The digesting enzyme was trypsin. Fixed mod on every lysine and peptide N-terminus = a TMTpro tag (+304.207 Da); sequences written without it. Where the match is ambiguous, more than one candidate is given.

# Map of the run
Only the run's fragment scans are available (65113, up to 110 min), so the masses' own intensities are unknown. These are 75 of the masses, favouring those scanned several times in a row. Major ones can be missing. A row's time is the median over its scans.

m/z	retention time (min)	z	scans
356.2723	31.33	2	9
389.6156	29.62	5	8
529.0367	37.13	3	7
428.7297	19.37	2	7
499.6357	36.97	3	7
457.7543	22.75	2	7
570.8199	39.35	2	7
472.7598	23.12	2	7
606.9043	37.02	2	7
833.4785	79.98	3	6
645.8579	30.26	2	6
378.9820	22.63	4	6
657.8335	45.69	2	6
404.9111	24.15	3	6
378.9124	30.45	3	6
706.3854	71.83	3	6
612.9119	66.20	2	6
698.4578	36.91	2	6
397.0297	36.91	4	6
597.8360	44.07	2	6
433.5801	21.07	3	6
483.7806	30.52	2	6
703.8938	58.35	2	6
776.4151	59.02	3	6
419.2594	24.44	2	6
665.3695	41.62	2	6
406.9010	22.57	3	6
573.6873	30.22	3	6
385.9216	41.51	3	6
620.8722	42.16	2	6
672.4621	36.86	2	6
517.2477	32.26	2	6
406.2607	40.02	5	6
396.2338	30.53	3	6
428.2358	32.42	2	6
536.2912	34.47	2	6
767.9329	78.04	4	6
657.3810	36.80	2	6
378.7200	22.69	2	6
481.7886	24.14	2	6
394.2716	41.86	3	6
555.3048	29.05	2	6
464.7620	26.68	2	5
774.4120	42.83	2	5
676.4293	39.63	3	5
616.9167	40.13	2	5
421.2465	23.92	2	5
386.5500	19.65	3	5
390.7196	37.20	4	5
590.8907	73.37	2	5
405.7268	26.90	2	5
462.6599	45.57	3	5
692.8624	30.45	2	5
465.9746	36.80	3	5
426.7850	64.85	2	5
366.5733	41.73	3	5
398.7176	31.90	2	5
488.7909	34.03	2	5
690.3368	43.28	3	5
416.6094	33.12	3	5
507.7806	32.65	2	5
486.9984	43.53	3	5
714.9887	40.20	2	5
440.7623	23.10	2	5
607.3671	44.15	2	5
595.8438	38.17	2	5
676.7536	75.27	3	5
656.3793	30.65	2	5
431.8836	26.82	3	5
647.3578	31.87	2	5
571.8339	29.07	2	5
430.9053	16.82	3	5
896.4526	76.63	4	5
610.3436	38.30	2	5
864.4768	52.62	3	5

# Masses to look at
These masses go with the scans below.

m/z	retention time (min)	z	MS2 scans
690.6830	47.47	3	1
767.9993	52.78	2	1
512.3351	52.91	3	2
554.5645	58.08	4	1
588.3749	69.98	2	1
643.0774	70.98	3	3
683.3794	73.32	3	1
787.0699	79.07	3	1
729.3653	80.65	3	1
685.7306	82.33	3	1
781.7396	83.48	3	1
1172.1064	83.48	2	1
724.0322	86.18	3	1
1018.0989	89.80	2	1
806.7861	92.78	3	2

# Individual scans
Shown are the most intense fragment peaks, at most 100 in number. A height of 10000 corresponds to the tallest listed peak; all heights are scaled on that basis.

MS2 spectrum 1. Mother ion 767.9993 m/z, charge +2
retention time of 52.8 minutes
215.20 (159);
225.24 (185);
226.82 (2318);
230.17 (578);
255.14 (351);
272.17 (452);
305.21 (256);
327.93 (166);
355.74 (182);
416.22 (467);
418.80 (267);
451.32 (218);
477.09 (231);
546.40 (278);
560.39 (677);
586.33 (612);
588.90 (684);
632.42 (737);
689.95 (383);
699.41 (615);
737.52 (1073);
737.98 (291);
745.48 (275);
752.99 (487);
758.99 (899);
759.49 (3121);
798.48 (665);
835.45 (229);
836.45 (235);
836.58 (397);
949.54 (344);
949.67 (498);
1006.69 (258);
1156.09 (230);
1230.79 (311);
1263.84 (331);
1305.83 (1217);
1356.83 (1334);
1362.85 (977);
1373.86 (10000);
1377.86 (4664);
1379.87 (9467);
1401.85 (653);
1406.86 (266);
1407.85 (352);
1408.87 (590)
Rank 1: KVIGIGSPR (confidence 0.99)
What each peak is:
* 255.14 = y(2)-NH3
* 272.17 = y(2)
* 305.21 = cleaved tag
* 416.22 = y(4)
* 560.39 = b(5)++
* 586.33 = y(6)
* 588.90 = b(6)++
* 632.42 = b(7)++
* 699.41 = y(7)
* 737.52 = b(1)
* 758.99 = precursor-H2O++
* 759.49 = precursor-NH3++
* 798.48 = y(8)
* 836.58 = b(2)
* 949.67 = b(3)
* 1006.69 = b(4)
* 1263.84 = b(7)

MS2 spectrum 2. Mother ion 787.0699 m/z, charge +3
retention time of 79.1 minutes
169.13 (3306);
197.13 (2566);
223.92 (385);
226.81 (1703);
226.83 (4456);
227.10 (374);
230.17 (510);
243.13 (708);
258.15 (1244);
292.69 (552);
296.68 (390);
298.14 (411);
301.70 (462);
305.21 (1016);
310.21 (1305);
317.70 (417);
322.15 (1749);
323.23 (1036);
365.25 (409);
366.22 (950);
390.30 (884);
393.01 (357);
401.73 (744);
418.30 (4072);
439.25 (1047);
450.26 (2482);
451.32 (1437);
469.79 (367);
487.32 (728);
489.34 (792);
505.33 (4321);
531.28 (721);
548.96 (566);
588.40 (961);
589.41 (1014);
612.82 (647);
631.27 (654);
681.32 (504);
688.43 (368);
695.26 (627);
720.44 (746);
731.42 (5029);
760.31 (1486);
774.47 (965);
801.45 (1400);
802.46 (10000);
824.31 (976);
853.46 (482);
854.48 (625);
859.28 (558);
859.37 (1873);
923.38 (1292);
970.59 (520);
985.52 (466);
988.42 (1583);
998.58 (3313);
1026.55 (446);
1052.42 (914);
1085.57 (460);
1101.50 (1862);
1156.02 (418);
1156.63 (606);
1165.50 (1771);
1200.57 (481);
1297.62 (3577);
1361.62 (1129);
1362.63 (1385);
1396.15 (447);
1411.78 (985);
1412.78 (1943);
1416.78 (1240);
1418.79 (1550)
Rank 1: ISPEAPVPVLEVEEEDM[Oxidation]R (confidence 0.99)
What each peak is:
* 258.15 = y(2)-CH4SO
* 298.14 = internal PEA
* 305.21 = cleaved tag
* 310.21 = internal PVL
* 322.15 = y(2)
* 390.30 = a(1)
* 418.30 = b(1)
* 439.25 = internal PVLE
* 487.32 = b(2)-H2O
* 505.33 = b(2)
* 631.27 = y(5)-CH4SO
* 681.32 = y(11)++
* 695.26 = y(5)
* 731.42 = b(4)
* 760.31 = y(6)-CH4SO
* 774.47 = a(5)
* 802.46 = b(5)
* 824.31 = y(6)
* 923.38 = y(7)
* 970.59 = a(7)
* 988.42 = y(8)-CH4SO
* 998.58 = b(7)
* 1052.42 = y(8)
* 1101.50 = y(9)-CH4SO
* 1165.50 = y(9)
* 1200.57 = y(10)-CH4SO
* 1297.62 = y(11)-CH4SO
* 1361.62 = y(11)
* 1362.63 = y(11) M+1

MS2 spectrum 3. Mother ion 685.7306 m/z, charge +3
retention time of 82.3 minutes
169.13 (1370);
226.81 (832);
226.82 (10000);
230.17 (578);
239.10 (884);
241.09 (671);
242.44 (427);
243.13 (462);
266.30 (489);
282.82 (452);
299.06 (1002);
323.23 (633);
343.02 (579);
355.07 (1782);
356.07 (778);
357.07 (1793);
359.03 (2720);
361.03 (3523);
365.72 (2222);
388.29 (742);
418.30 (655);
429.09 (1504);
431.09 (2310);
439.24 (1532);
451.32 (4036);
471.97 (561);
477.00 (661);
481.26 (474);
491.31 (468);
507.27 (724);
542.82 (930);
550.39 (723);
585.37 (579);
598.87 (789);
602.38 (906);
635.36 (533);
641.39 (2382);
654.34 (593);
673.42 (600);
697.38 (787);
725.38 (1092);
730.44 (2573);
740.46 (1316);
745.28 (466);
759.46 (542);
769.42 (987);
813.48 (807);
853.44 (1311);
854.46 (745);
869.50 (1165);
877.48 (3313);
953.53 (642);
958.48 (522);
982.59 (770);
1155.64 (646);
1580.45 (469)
Rank 1: SPIAGM[Oxidation]PVLEVW[Trp->Kynurenin]K (confidence 0.90)
What each peak is:
* 451.32 = y(1)
* 602.38 = b(3)
* 641.39 = y(2)
* 673.42 = b(4)
* 730.44 = b(5)
* 740.46 = y(3)
* 813.48 = b(6)-CH4SO
* 869.50 = y(4)
* 877.48 = b(6)
* 982.59 = y(5)

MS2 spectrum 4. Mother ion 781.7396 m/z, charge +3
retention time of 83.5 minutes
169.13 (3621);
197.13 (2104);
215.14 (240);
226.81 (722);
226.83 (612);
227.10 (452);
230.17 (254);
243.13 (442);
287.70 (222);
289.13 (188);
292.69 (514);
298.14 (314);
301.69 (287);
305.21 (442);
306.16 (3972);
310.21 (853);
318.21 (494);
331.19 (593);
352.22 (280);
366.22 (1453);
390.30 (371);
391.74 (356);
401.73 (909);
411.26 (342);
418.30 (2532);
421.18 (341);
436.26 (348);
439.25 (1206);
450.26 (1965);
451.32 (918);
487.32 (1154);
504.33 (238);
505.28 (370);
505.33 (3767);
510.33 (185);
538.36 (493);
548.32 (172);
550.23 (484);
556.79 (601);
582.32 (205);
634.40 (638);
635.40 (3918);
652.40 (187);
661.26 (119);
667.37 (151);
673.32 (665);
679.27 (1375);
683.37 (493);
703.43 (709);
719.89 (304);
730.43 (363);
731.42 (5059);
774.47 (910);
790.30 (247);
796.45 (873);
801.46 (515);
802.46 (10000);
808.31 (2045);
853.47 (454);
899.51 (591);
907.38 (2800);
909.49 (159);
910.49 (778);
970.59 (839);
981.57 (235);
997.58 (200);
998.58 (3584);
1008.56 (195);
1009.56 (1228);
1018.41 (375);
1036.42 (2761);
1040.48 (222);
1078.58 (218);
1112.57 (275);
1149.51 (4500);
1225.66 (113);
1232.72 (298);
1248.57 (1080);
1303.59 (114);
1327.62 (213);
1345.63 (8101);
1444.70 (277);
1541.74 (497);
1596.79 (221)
Against scan 2, the neutral mass is about 15.99 Da lighter. Shared peaks include scan 2's b(1), b(2), b(4), b(5) and b(7). Shifted by that mass: scan 2's y(2) to 306.16, y(5) to 679.27, y(6) to 808.31, y(7) to 907.38, y(8) to 1036.42.
Rank 1: ISPEAPVPVLEVEEEDMR (confidence 0.99)
What each peak is:
* 169.13 = internal PV-CO
* 197.13 = internal PV
* 215.14 = internal LE-CO
* 227.10 = internal PE
* 243.13 = internal LE
* 289.13 = y(2)-NH3
* 298.14 = internal PEA
* 305.21 = cleaved tag
* 306.16 = y(2)
* 310.21 = internal PVL
* 390.30 = a(1)
* 418.30 = b(1)
* 421.18 = y(3)
* 439.25 = internal PVLE
* 487.32 = b(2)-H2O
* 505.33 = b(2)
* 550.23 = y(4)
* 661.26 = y(5)-H2O
* 667.37 = internal PVLEVE
* 673.32 = y(11)++
* 679.27 = y(5)
* 703.43 = a(4)
* 731.42 = b(4)
* 774.47 = a(5)
* 790.30 = y(6)-H2O
* 802.46 = b(5)
* 808.31 = y(6)
* 899.51 = b(6)
* 907.38 = y(7)
* 970.59 = a(7)
* 998.58 = b(7)
* 1018.41 = y(8)-H2O
* 1036.42 = y(8)
* 1149.51 = y(9)
* 1248.57 = y(10)
* 1327.62 = y(11)-H2O
* 1345.63 = y(11)
* 1444.70 = y(12)
* 1541.74 = y(13)

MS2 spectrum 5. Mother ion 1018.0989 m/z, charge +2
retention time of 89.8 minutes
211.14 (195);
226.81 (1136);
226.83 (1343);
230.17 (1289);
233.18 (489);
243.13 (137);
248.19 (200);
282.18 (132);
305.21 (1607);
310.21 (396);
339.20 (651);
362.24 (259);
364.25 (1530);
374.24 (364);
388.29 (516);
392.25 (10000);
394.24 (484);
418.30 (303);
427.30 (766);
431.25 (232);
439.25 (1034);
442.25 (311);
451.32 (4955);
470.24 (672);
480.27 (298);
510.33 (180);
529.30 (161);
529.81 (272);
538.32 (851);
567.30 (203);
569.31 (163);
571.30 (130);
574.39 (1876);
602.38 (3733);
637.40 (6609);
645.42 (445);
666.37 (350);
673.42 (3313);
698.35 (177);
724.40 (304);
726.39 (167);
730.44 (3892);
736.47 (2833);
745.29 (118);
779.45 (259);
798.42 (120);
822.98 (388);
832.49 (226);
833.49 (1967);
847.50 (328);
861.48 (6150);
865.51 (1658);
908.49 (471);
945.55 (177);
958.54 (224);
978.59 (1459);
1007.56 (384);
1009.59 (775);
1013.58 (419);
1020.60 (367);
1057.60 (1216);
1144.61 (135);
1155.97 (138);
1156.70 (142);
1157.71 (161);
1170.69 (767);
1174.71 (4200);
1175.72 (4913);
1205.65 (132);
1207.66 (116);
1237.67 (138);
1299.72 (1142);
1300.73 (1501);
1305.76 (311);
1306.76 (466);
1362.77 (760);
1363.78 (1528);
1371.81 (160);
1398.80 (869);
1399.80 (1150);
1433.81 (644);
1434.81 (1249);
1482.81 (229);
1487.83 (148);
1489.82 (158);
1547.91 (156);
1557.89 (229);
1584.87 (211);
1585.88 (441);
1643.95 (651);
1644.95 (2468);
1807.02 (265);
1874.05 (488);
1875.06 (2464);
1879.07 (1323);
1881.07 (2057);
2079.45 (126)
Compared with scan 3, this peptide measures about 19.99 Da lighter. The peaks in common include scan 3's b(3), b(4), b(5) and y(1).
Rank 1: SPIAGMPVLEVWK (confidence 0.99)
What each peak is:
* 211.14 = internal PI
* 243.13 = internal LE
* 282.18 = internal PIA
* 305.21 = cleaved tag
* 310.21 = internal PVL
* 339.20 = internal PIAG
* 364.25 = a(1)
* 392.25 = b(1)
* 439.25 = internal PVLE
* 451.32 = y(1)
* 470.24 = internal PIAGM
* 538.32 = internal PVLEV
* 567.30 = internal PIAGMP
* 574.39 = a(3)
* 602.38 = b(3)
* 637.40 = y(2)
* 645.42 = a(4)
* 673.42 = b(4)
* 724.40 = internal PVLEVW
* 730.44 = b(5)
* 736.47 = y(3)
* 833.49 = a(6)
* 847.50 = y(4)-H2O
* 861.48 = b(6)
* 865.51 = y(4)
* 958.54 = b(7)
* 978.59 = y(5)
* 1009.59 = precursor-NH3++
* 1057.60 = b(8)
* 1156.70 = y(7)-H2O
* 1157.71 = y(7)-H2O M+1
* 1170.69 = b(9)
* 1174.71 = y(7)
* 1175.72 = y(7) M+1
* 1299.72 = b(10)
* 1300.73 = b(10) M+1
* 1305.76 = y(8)
* 1306.76 = y(8) M+1
* 1362.77 = y(9)
* 1398.80 = b(11)
* 1399.80 = b(11) M+1
* 1433.81 = y(10)
* 1584.87 = b(12)
* 1643.95 = y(12)

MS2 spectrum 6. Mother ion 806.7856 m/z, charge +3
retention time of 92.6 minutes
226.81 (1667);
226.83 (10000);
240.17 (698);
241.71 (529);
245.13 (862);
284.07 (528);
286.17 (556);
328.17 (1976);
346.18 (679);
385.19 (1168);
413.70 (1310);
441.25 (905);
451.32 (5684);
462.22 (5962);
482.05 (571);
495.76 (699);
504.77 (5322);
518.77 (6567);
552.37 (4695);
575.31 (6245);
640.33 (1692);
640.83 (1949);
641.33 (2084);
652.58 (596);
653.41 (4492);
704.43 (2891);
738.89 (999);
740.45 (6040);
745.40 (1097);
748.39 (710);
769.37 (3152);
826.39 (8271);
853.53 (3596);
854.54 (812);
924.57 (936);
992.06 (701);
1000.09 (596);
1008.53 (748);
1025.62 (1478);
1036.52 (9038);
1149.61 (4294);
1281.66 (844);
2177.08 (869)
Rank 1: DGYEGPILMLTALSTTK (confidence 0.99)
What each peak is:
* 245.13 = internal LM
* 286.17 = internal LTA
* 328.17 = internal MLT-H2O
* 346.18 = internal MLT
* 451.32 = y(1)
* 552.37 = y(2)
* 640.33 = b(3)
* 653.41 = y(3)
* 740.45 = y(4)
* 769.37 = b(4)
* 826.39 = b(5)
* 853.53 = y(5)
* 924.57 = y(6)
* 1008.53 = a(7)
* 1025.62 = y(7)
* 1036.52 = b(7)
* 1149.61 = b(8)

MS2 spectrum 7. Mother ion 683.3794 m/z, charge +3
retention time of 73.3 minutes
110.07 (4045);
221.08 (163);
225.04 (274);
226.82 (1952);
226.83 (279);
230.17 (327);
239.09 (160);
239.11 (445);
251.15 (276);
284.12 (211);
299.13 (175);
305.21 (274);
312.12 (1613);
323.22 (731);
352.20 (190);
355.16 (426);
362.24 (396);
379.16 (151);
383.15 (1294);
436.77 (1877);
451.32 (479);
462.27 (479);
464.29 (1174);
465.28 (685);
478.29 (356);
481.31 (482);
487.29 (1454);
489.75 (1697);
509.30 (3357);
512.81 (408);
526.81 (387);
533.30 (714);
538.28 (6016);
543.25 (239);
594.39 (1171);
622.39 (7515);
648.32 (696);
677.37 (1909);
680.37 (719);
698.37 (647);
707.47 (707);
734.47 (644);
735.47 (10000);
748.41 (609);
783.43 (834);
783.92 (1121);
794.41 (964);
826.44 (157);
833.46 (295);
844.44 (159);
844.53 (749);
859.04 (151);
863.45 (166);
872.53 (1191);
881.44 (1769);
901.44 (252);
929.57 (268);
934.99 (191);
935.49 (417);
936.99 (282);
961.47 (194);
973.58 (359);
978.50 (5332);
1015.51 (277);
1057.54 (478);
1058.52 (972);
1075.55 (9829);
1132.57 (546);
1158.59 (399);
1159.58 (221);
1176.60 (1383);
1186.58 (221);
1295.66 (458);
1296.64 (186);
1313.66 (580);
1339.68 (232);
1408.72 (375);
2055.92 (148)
Rank 1: GFILHTPPSNFASSIR (confidence 0.99)
What each peak is:
* 110.07 = imm(H)
* 239.11 = internal HT
* 251.15 = internal LH
* 299.13 = internal PSN
* 305.21 = cleaved tag
* 352.20 = internal LHT
* 362.24 = b(1)
* 436.77 = b(5)++
* 462.27 = y(4)
* 465.28 = internal ILHT
* 478.29 = b(6)-H2O++
* 481.31 = a(2)
* 487.29 = b(6)++
* 489.75 = y(9)++
* 509.30 = b(2)
* 526.81 = b(7)-H2O++
* 533.30 = y(5)
* 538.28 = y(10)++
* 543.25 = internal PPSNF
* 594.39 = a(3)
* 622.39 = b(3)
* 648.32 = y(12)-H2O++
* 677.37 = precursor-H2O+++
* 680.37 = y(6)
* 707.47 = a(4)
* 735.47 = b(4)
* 794.41 = y(7)
* 844.53 = a(5)
* 872.53 = b(5)
* 881.44 = y(8)
* 961.47 = y(9)-NH3
* 973.58 = b(6)
* 978.50 = y(9)
* 1057.54 = y(10)-H2O
* 1058.52 = y(10)-NH3
* 1075.55 = y(10)
* 1158.59 = y(11)-H2O
* 1159.58 = y(11)-NH3
* 1176.60 = y(11)
* 1295.66 = y(12)-H2O
* 1313.66 = y(12)
* 1408.72 = y(13)-H2O

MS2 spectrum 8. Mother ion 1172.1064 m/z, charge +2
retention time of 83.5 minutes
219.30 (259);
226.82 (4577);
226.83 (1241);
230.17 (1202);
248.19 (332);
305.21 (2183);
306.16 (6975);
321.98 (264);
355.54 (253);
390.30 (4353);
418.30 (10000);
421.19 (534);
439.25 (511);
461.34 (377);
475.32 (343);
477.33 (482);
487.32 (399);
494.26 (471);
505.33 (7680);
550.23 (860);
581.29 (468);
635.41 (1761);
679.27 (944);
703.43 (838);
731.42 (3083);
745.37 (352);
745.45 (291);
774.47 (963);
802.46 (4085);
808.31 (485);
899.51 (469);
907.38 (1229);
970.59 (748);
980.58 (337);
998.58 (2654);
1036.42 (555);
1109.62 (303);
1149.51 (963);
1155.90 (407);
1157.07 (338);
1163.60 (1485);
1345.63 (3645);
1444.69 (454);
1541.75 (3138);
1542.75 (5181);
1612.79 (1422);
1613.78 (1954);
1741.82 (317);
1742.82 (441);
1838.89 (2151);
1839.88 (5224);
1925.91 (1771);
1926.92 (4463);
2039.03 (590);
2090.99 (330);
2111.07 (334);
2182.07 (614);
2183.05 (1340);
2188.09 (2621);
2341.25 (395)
The same neutral mass as scan 4, in a different charge state and at about the same time. The peaks in common include that scan's y(5), y(6), y(7), y(8), y(9), y(11), y(12) and y(13).
Rank 1: ISPEAPVPVLEVEEEDMR (confidence 0.99)
What each peak is:
* 305.21 = cleaved tag
* 306.16 = y(2)
* 390.30 = a(1)
* 418.30 = b(1)
* 421.19 = y(3)
* 439.25 = internal PVLE
* 477.33 = a(2)
* 487.32 = b(2)-H2O
* 494.26 = internal PEAPV
* 505.33 = b(2)
* 550.23 = y(4)
* 679.27 = y(5)
* 703.43 = a(4)
* 731.42 = b(4)
* 774.47 = a(5)
* 802.46 = b(5)
* 808.31 = y(6)
* 899.51 = b(6)
* 907.38 = y(7)
* 970.59 = a(7)
* 980.58 = b(7)-H2O
* 998.58 = b(7)
* 1036.42 = y(8)
* 1149.51 = y(9)
* 1163.60 = precursor-NH3++
* 1345.63 = y(11)
* 1444.69 = y(12)
* 1541.75 = y(13)
* 1542.75 = y(13) M+1
* 1612.79 = y(14)
* 1741.82 = y(15)
* 1742.82 = y(15) M+1
* 1838.89 = y(16)
* 1925.91 = y(17)

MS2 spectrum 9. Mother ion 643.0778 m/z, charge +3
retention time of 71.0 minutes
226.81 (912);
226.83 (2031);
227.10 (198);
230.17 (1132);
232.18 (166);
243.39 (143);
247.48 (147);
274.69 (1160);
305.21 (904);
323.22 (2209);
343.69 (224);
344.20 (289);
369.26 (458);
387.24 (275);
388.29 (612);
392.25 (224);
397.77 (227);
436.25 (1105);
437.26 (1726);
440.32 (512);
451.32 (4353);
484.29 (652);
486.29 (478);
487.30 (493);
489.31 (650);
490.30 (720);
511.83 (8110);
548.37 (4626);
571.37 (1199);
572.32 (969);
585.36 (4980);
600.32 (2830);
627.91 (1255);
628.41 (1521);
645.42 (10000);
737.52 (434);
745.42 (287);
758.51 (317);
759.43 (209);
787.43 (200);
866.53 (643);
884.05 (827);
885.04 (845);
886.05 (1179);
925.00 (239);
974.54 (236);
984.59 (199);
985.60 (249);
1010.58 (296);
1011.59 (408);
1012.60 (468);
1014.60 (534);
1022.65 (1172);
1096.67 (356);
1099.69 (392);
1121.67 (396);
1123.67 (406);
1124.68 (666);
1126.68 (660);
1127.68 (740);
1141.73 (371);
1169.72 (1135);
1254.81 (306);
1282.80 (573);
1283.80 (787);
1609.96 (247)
Rank 1: KGLDFIPPK (confidence 0.99)
What each peak is:
* 274.69 = y(2)++
* 305.21 = cleaved tag
* 323.22 = y(3)++
* 369.26 = b(1)++
* 397.77 = b(2)++
* 451.32 = y(1)
* 511.83 = b(4)++
* 548.37 = y(2)
* 585.36 = b(5)++
* 645.42 = y(3)
* 737.52 = b(1)
* 758.51 = y(4)
* 1022.65 = b(4)
* 1141.73 = a(5)
* 1169.72 = b(5)
* 1254.81 = a(6)
* 1282.80 = b(6)
* 1283.80 = b(6) M+1

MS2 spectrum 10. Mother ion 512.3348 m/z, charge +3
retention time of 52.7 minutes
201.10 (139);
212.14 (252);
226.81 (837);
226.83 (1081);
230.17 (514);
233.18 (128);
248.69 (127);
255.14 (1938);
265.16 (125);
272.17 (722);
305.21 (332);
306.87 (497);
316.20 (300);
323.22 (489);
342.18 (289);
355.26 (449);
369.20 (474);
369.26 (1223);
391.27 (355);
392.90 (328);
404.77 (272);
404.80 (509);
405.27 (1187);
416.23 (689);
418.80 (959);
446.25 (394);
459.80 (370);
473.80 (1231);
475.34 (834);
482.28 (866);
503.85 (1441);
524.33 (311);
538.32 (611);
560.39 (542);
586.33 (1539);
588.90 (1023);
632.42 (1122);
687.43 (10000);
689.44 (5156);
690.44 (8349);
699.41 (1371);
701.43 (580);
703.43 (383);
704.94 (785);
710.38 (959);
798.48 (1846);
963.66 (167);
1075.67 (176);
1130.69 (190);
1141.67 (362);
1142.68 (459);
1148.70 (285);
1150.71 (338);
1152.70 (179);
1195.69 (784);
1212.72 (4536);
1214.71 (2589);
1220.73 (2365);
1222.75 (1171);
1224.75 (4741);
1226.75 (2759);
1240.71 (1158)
Same neutral mass as scan 1, in a different charge state and at about the same time. Shared peaks include that scan's b(5)++, b(6)++, b(7)++, y(2), y(4), y(6), y(7) and y(8).
Rank 1: KVIGIGSPR (confidence 0.99)
What each peak is:
* 255.14 = y(2)-NH3
* 265.16 = y(5)++
* 272.17 = y(2)
* 305.21 = cleaved tag
* 342.18 = y(3)-NH3
* 369.26 = b(1)++
* 416.23 = y(4)
* 418.80 = b(2)++
* 475.34 = b(3)++
* 503.85 = b(4)++
* 560.39 = b(5)++
* 586.33 = y(6)
* 588.90 = b(6)++
* 632.42 = b(7)++
* 699.41 = y(7)
* 798.48 = y(8)

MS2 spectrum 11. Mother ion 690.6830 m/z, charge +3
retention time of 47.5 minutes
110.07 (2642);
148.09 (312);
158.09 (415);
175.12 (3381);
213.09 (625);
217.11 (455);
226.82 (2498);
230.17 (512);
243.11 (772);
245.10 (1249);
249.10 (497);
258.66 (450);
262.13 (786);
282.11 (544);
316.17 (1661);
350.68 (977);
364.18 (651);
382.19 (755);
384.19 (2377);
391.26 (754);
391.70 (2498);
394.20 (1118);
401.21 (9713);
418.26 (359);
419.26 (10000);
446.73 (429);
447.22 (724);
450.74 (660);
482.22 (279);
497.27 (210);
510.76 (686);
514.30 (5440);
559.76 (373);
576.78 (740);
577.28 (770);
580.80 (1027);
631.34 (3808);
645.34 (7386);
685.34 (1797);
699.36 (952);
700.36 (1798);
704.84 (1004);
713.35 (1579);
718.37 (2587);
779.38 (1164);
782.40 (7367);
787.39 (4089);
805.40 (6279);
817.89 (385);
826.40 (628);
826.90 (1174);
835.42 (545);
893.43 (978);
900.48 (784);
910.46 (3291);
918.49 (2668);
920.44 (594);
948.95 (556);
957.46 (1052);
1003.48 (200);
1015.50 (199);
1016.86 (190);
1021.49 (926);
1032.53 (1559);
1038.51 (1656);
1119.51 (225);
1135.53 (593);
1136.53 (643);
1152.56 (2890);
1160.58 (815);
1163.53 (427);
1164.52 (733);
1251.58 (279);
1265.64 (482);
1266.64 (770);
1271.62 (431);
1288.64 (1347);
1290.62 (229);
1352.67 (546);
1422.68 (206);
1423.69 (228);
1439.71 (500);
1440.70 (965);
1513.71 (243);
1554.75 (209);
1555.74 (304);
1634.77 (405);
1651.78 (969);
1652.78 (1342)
Rank 1: NPDSSLNQQHMLPER (confidence 0.99)
What each peak is:
* 110.07 = imm(H)
* 158.09 = y(1)-NH3
* 175.12 = y(1)
* 213.09 = internal PD
* 243.11 = internal NQ
* 382.19 = internal HML
* 384.19 = y(3)-NH3
* 391.26 = a(1)
* 391.70 = y(6)++
* 401.21 = y(3)
* 419.26 = b(1)
* 446.73 = y(7)-H2O++
* 447.22 = y(7)-NH3++
* 497.27 = y(4)-NH3
* 510.76 = y(8)-H2O++
* 514.30 = y(4)
* 576.78 = y(9)++
* 577.28 = y(9)++ M+1
* 631.34 = b(3)
* 645.34 = y(5)
* 700.36 = b(4)-H2O
* 704.84 = b(10)-NH3++
* 713.35 = b(10)++
* 718.37 = b(4)
* 782.40 = y(6)
* 787.39 = b(5)-H2O
* 805.40 = b(5)
* 817.89 = y(14)-NH3++
* 826.40 = y(14)++
* 826.90 = b(12)-NH3++
* 835.42 = b(12)++
* 893.43 = y(7)-NH3
* 900.48 = b(6)-H2O
* 910.46 = y(7)
* 918.49 = b(6)
* 1015.50 = b(7)-NH3
* 1021.49 = y(8)-NH3
* 1032.53 = b(7)
* 1038.51 = y(8)
* 1135.53 = y(9)-NH3
* 1136.53 = y(9)-NH3 M+1
* 1152.56 = y(9)
* 1160.58 = b(8)
* 1265.64 = y(10)
* 1271.62 = b(9)-NH3
* 1288.64 = b(9)
* 1352.67 = y(11)
* 1422.68 = y(12)-NH3
* 1423.69 = y(12)-NH3 M+1
* 1439.71 = y(12)
* 1634.77 = y(14)-NH3
* 1651.78 = y(14)
* 1652.78 = y(14) M+1

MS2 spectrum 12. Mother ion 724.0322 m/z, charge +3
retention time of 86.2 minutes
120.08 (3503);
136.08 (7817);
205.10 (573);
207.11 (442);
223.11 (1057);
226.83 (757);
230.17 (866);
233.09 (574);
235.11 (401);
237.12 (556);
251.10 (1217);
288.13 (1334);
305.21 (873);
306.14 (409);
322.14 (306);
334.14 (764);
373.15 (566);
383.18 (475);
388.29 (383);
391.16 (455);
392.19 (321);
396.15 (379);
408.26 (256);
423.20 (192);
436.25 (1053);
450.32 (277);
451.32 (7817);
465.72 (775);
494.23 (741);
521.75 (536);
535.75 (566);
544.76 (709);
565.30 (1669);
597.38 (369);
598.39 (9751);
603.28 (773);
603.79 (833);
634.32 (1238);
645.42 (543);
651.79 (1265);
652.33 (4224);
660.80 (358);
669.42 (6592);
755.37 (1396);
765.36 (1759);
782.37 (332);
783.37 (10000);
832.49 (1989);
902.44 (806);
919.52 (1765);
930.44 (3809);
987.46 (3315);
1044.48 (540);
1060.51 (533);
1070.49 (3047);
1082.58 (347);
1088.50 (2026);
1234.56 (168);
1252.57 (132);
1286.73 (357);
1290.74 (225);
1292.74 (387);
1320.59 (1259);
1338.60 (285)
Rank 1: MESMFGTYSYAFK (confidence 0.99)
What each peak is:
* 120.08 = imm(F)
* 136.08 = imm(Y)
* 205.10 = internal FG
* 207.11 = internal YA-CO
* 223.11 = internal YS-CO
* 233.09 = internal YS-H2O
* 235.11 = internal YA
* 251.10 = internal YS
* 288.13 = internal FGT-H2O
* 305.21 = cleaved tag
* 306.14 = internal FGT
* 322.14 = internal GTY
* 408.26 = a(1)
* 436.25 = b(1)
* 451.32 = y(1)
* 565.30 = b(2)
* 598.39 = y(2)
* 634.32 = b(3)-H2O
* 652.33 = b(3)
* 669.42 = y(3)
* 755.37 = a(4)
* 765.36 = b(4)-H2O
* 783.37 = b(4)
* 832.49 = y(4)
* 902.44 = a(5)
* 919.52 = y(5)
* 930.44 = b(5)
* 987.46 = b(6)
* 1060.51 = a(7)
* 1070.49 = b(7)-H2O
* 1082.58 = y(6)
* 1088.50 = b(7)
* 1320.59 = b(9)-H2O
* 1338.60 = b(9)

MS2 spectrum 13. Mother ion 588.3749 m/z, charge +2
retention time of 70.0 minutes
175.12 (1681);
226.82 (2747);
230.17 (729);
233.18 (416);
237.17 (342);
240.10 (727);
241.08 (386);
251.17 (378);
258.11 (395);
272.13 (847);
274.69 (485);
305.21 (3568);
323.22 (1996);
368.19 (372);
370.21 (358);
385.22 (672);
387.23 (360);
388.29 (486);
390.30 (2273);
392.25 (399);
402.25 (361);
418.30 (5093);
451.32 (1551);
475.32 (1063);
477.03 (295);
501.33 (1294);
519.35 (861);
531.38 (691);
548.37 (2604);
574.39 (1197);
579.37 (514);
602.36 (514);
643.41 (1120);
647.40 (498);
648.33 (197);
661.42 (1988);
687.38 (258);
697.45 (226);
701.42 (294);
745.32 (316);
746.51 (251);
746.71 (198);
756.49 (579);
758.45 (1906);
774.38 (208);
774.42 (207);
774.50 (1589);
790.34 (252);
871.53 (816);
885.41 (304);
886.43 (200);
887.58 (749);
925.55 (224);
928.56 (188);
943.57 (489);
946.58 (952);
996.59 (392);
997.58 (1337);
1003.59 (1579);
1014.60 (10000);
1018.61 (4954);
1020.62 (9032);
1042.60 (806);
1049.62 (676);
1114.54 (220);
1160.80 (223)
Rank 1: LGVSLLNR (confidence 0.99)
What each peak is:
* 175.12 = y(1)
* 272.13 = y(2)-NH3
* 305.21 = cleaved tag
* 385.22 = y(3)-NH3
* 390.30 = a(1)
* 402.25 = y(3)
* 418.30 = b(1)
* 475.32 = b(2)
* 574.39 = b(3)
* 579.37 = precursor-H2O++
* 602.36 = y(5)
* 643.41 = b(4)-H2O
* 661.42 = b(4)
* 701.42 = y(6)
* 746.51 = a(5)
* 756.49 = b(5)-H2O
* 758.45 = y(7)
* 774.50 = b(5)
* 887.58 = b(6)

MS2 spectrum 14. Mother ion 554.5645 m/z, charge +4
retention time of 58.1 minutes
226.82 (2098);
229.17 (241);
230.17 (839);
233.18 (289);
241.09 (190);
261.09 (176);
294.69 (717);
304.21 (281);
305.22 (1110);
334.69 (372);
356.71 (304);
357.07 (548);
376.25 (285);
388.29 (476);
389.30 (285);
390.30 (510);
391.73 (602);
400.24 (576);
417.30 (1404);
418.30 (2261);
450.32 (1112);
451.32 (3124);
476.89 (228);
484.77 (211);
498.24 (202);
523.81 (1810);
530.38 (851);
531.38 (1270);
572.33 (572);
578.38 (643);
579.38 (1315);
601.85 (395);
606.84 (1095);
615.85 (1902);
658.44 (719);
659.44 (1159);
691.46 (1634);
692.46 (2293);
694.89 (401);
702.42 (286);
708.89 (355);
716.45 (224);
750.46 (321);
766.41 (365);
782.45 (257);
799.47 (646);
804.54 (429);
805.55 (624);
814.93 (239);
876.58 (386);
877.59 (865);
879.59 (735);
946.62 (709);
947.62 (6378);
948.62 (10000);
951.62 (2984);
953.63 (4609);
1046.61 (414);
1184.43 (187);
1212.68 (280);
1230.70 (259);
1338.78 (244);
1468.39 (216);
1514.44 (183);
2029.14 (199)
Rank 1: RVWVSNPSWPNHK (confidence 0.99)
What each peak is:
* 294.69 = y(2)++
* 305.22 = cleaved tag
* 391.73 = y(4)-NH3++
* 400.24 = y(4)++
* 451.32 = y(1)
* 484.77 = y(5)-NH3++
* 523.81 = b(6)++
* 572.33 = b(7)++
* 606.84 = b(8)-H2O++
* 615.85 = b(8)++
* 702.42 = y(3)
* 708.89 = b(9)++
* 782.45 = y(4)-NH3
* 799.47 = y(4)
* 1046.61 = b(6)
* 1212.68 = b(8)-H2O
* 1230.70 = b(8)

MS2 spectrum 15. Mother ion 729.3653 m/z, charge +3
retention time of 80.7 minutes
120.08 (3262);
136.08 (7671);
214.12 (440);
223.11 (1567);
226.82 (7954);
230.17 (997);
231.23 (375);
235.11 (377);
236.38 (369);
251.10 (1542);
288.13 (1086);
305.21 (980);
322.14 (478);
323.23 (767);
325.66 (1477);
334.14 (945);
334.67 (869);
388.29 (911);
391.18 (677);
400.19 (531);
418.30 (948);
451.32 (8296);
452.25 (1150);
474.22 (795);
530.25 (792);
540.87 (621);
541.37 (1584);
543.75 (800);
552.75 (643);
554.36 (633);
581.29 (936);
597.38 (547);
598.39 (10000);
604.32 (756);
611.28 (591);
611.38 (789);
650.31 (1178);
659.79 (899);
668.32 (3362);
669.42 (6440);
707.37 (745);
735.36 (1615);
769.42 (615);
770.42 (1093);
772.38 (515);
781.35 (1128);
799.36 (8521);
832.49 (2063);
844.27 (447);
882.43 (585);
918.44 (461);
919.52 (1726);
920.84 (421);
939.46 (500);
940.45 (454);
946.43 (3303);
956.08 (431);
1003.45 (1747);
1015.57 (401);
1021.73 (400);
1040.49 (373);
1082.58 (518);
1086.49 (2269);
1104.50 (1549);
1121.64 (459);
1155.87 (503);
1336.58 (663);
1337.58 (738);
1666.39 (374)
Against scan 12, the neutral mass is about 16.00 Da heavier. Recurring here: that scan's y(1), y(2), y(3), y(4), y(5) and y(6). Moved by the same mass: that scan's b(1) to 452.25, b(2) to 581.29, b(3) to 668.32, b(4) to 799.36, b(5) to 946.43.
Rank 1: M[Oxidation]ESMFGTYSYAFK (confidence 0.99)
What each peak is:
* 120.08 = imm(F)
* 136.08 = imm(Y)
* 223.11 = internal YS-CO
* 235.11 = internal YA
* 251.10 = internal YS
* 305.21 = cleaved tag
* 322.14 = internal GTY
* 451.32 = y(1)
* 452.25 = b(1)
* 581.29 = b(2)
* 598.39 = y(2)
* 604.32 = b(3)-CH4SO
* 650.31 = b(3)-H2O
* 668.32 = b(3)
* 669.42 = y(3)
* 735.36 = b(4)-CH4SO
* 781.35 = b(4)-H2O
* 799.36 = b(4)
* 832.49 = y(4)
* 882.43 = b(5)-CH4SO
* 918.44 = a(5)
* 919.52 = y(5)
* 939.46 = b(6)-CH4SO
* 946.43 = b(5)
* 1003.45 = b(6)
* 1082.58 = y(6)
* 1086.49 = b(7)-H2O
* 1104.50 = b(7)
* 1336.58 = b(9)-H2O
* 1337.58 = b(9)-H2O M+1

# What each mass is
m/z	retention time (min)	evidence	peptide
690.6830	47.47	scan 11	NPDSSLNQQHMLPER
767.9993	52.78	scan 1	KVIGIGSPR
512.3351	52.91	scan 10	KVIGIGSPR
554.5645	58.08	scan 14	RVWVSNPSWPNHK
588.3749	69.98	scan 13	LGVSLLNR
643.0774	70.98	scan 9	KGLDFIPPK
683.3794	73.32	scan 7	GFILHTPPSNFASSIR
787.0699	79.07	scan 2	ISPEAPVPVLEVEEEDM[Oxidation]R
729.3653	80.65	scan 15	M[Oxidation]ESMFGTYSYAFK
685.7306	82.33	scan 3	SPIAGM[Oxidation]PVLEVW[Trp->Kynurenin]K
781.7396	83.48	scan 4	ISPEAPVPVLEVEEEDMR
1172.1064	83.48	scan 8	ISPEAPVPVLEVEEEDMR
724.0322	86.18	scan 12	MESMFGTYSYAFK
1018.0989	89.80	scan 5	SPIAGMPVLEVWK
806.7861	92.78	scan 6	DGYEGPILMLTALSTTK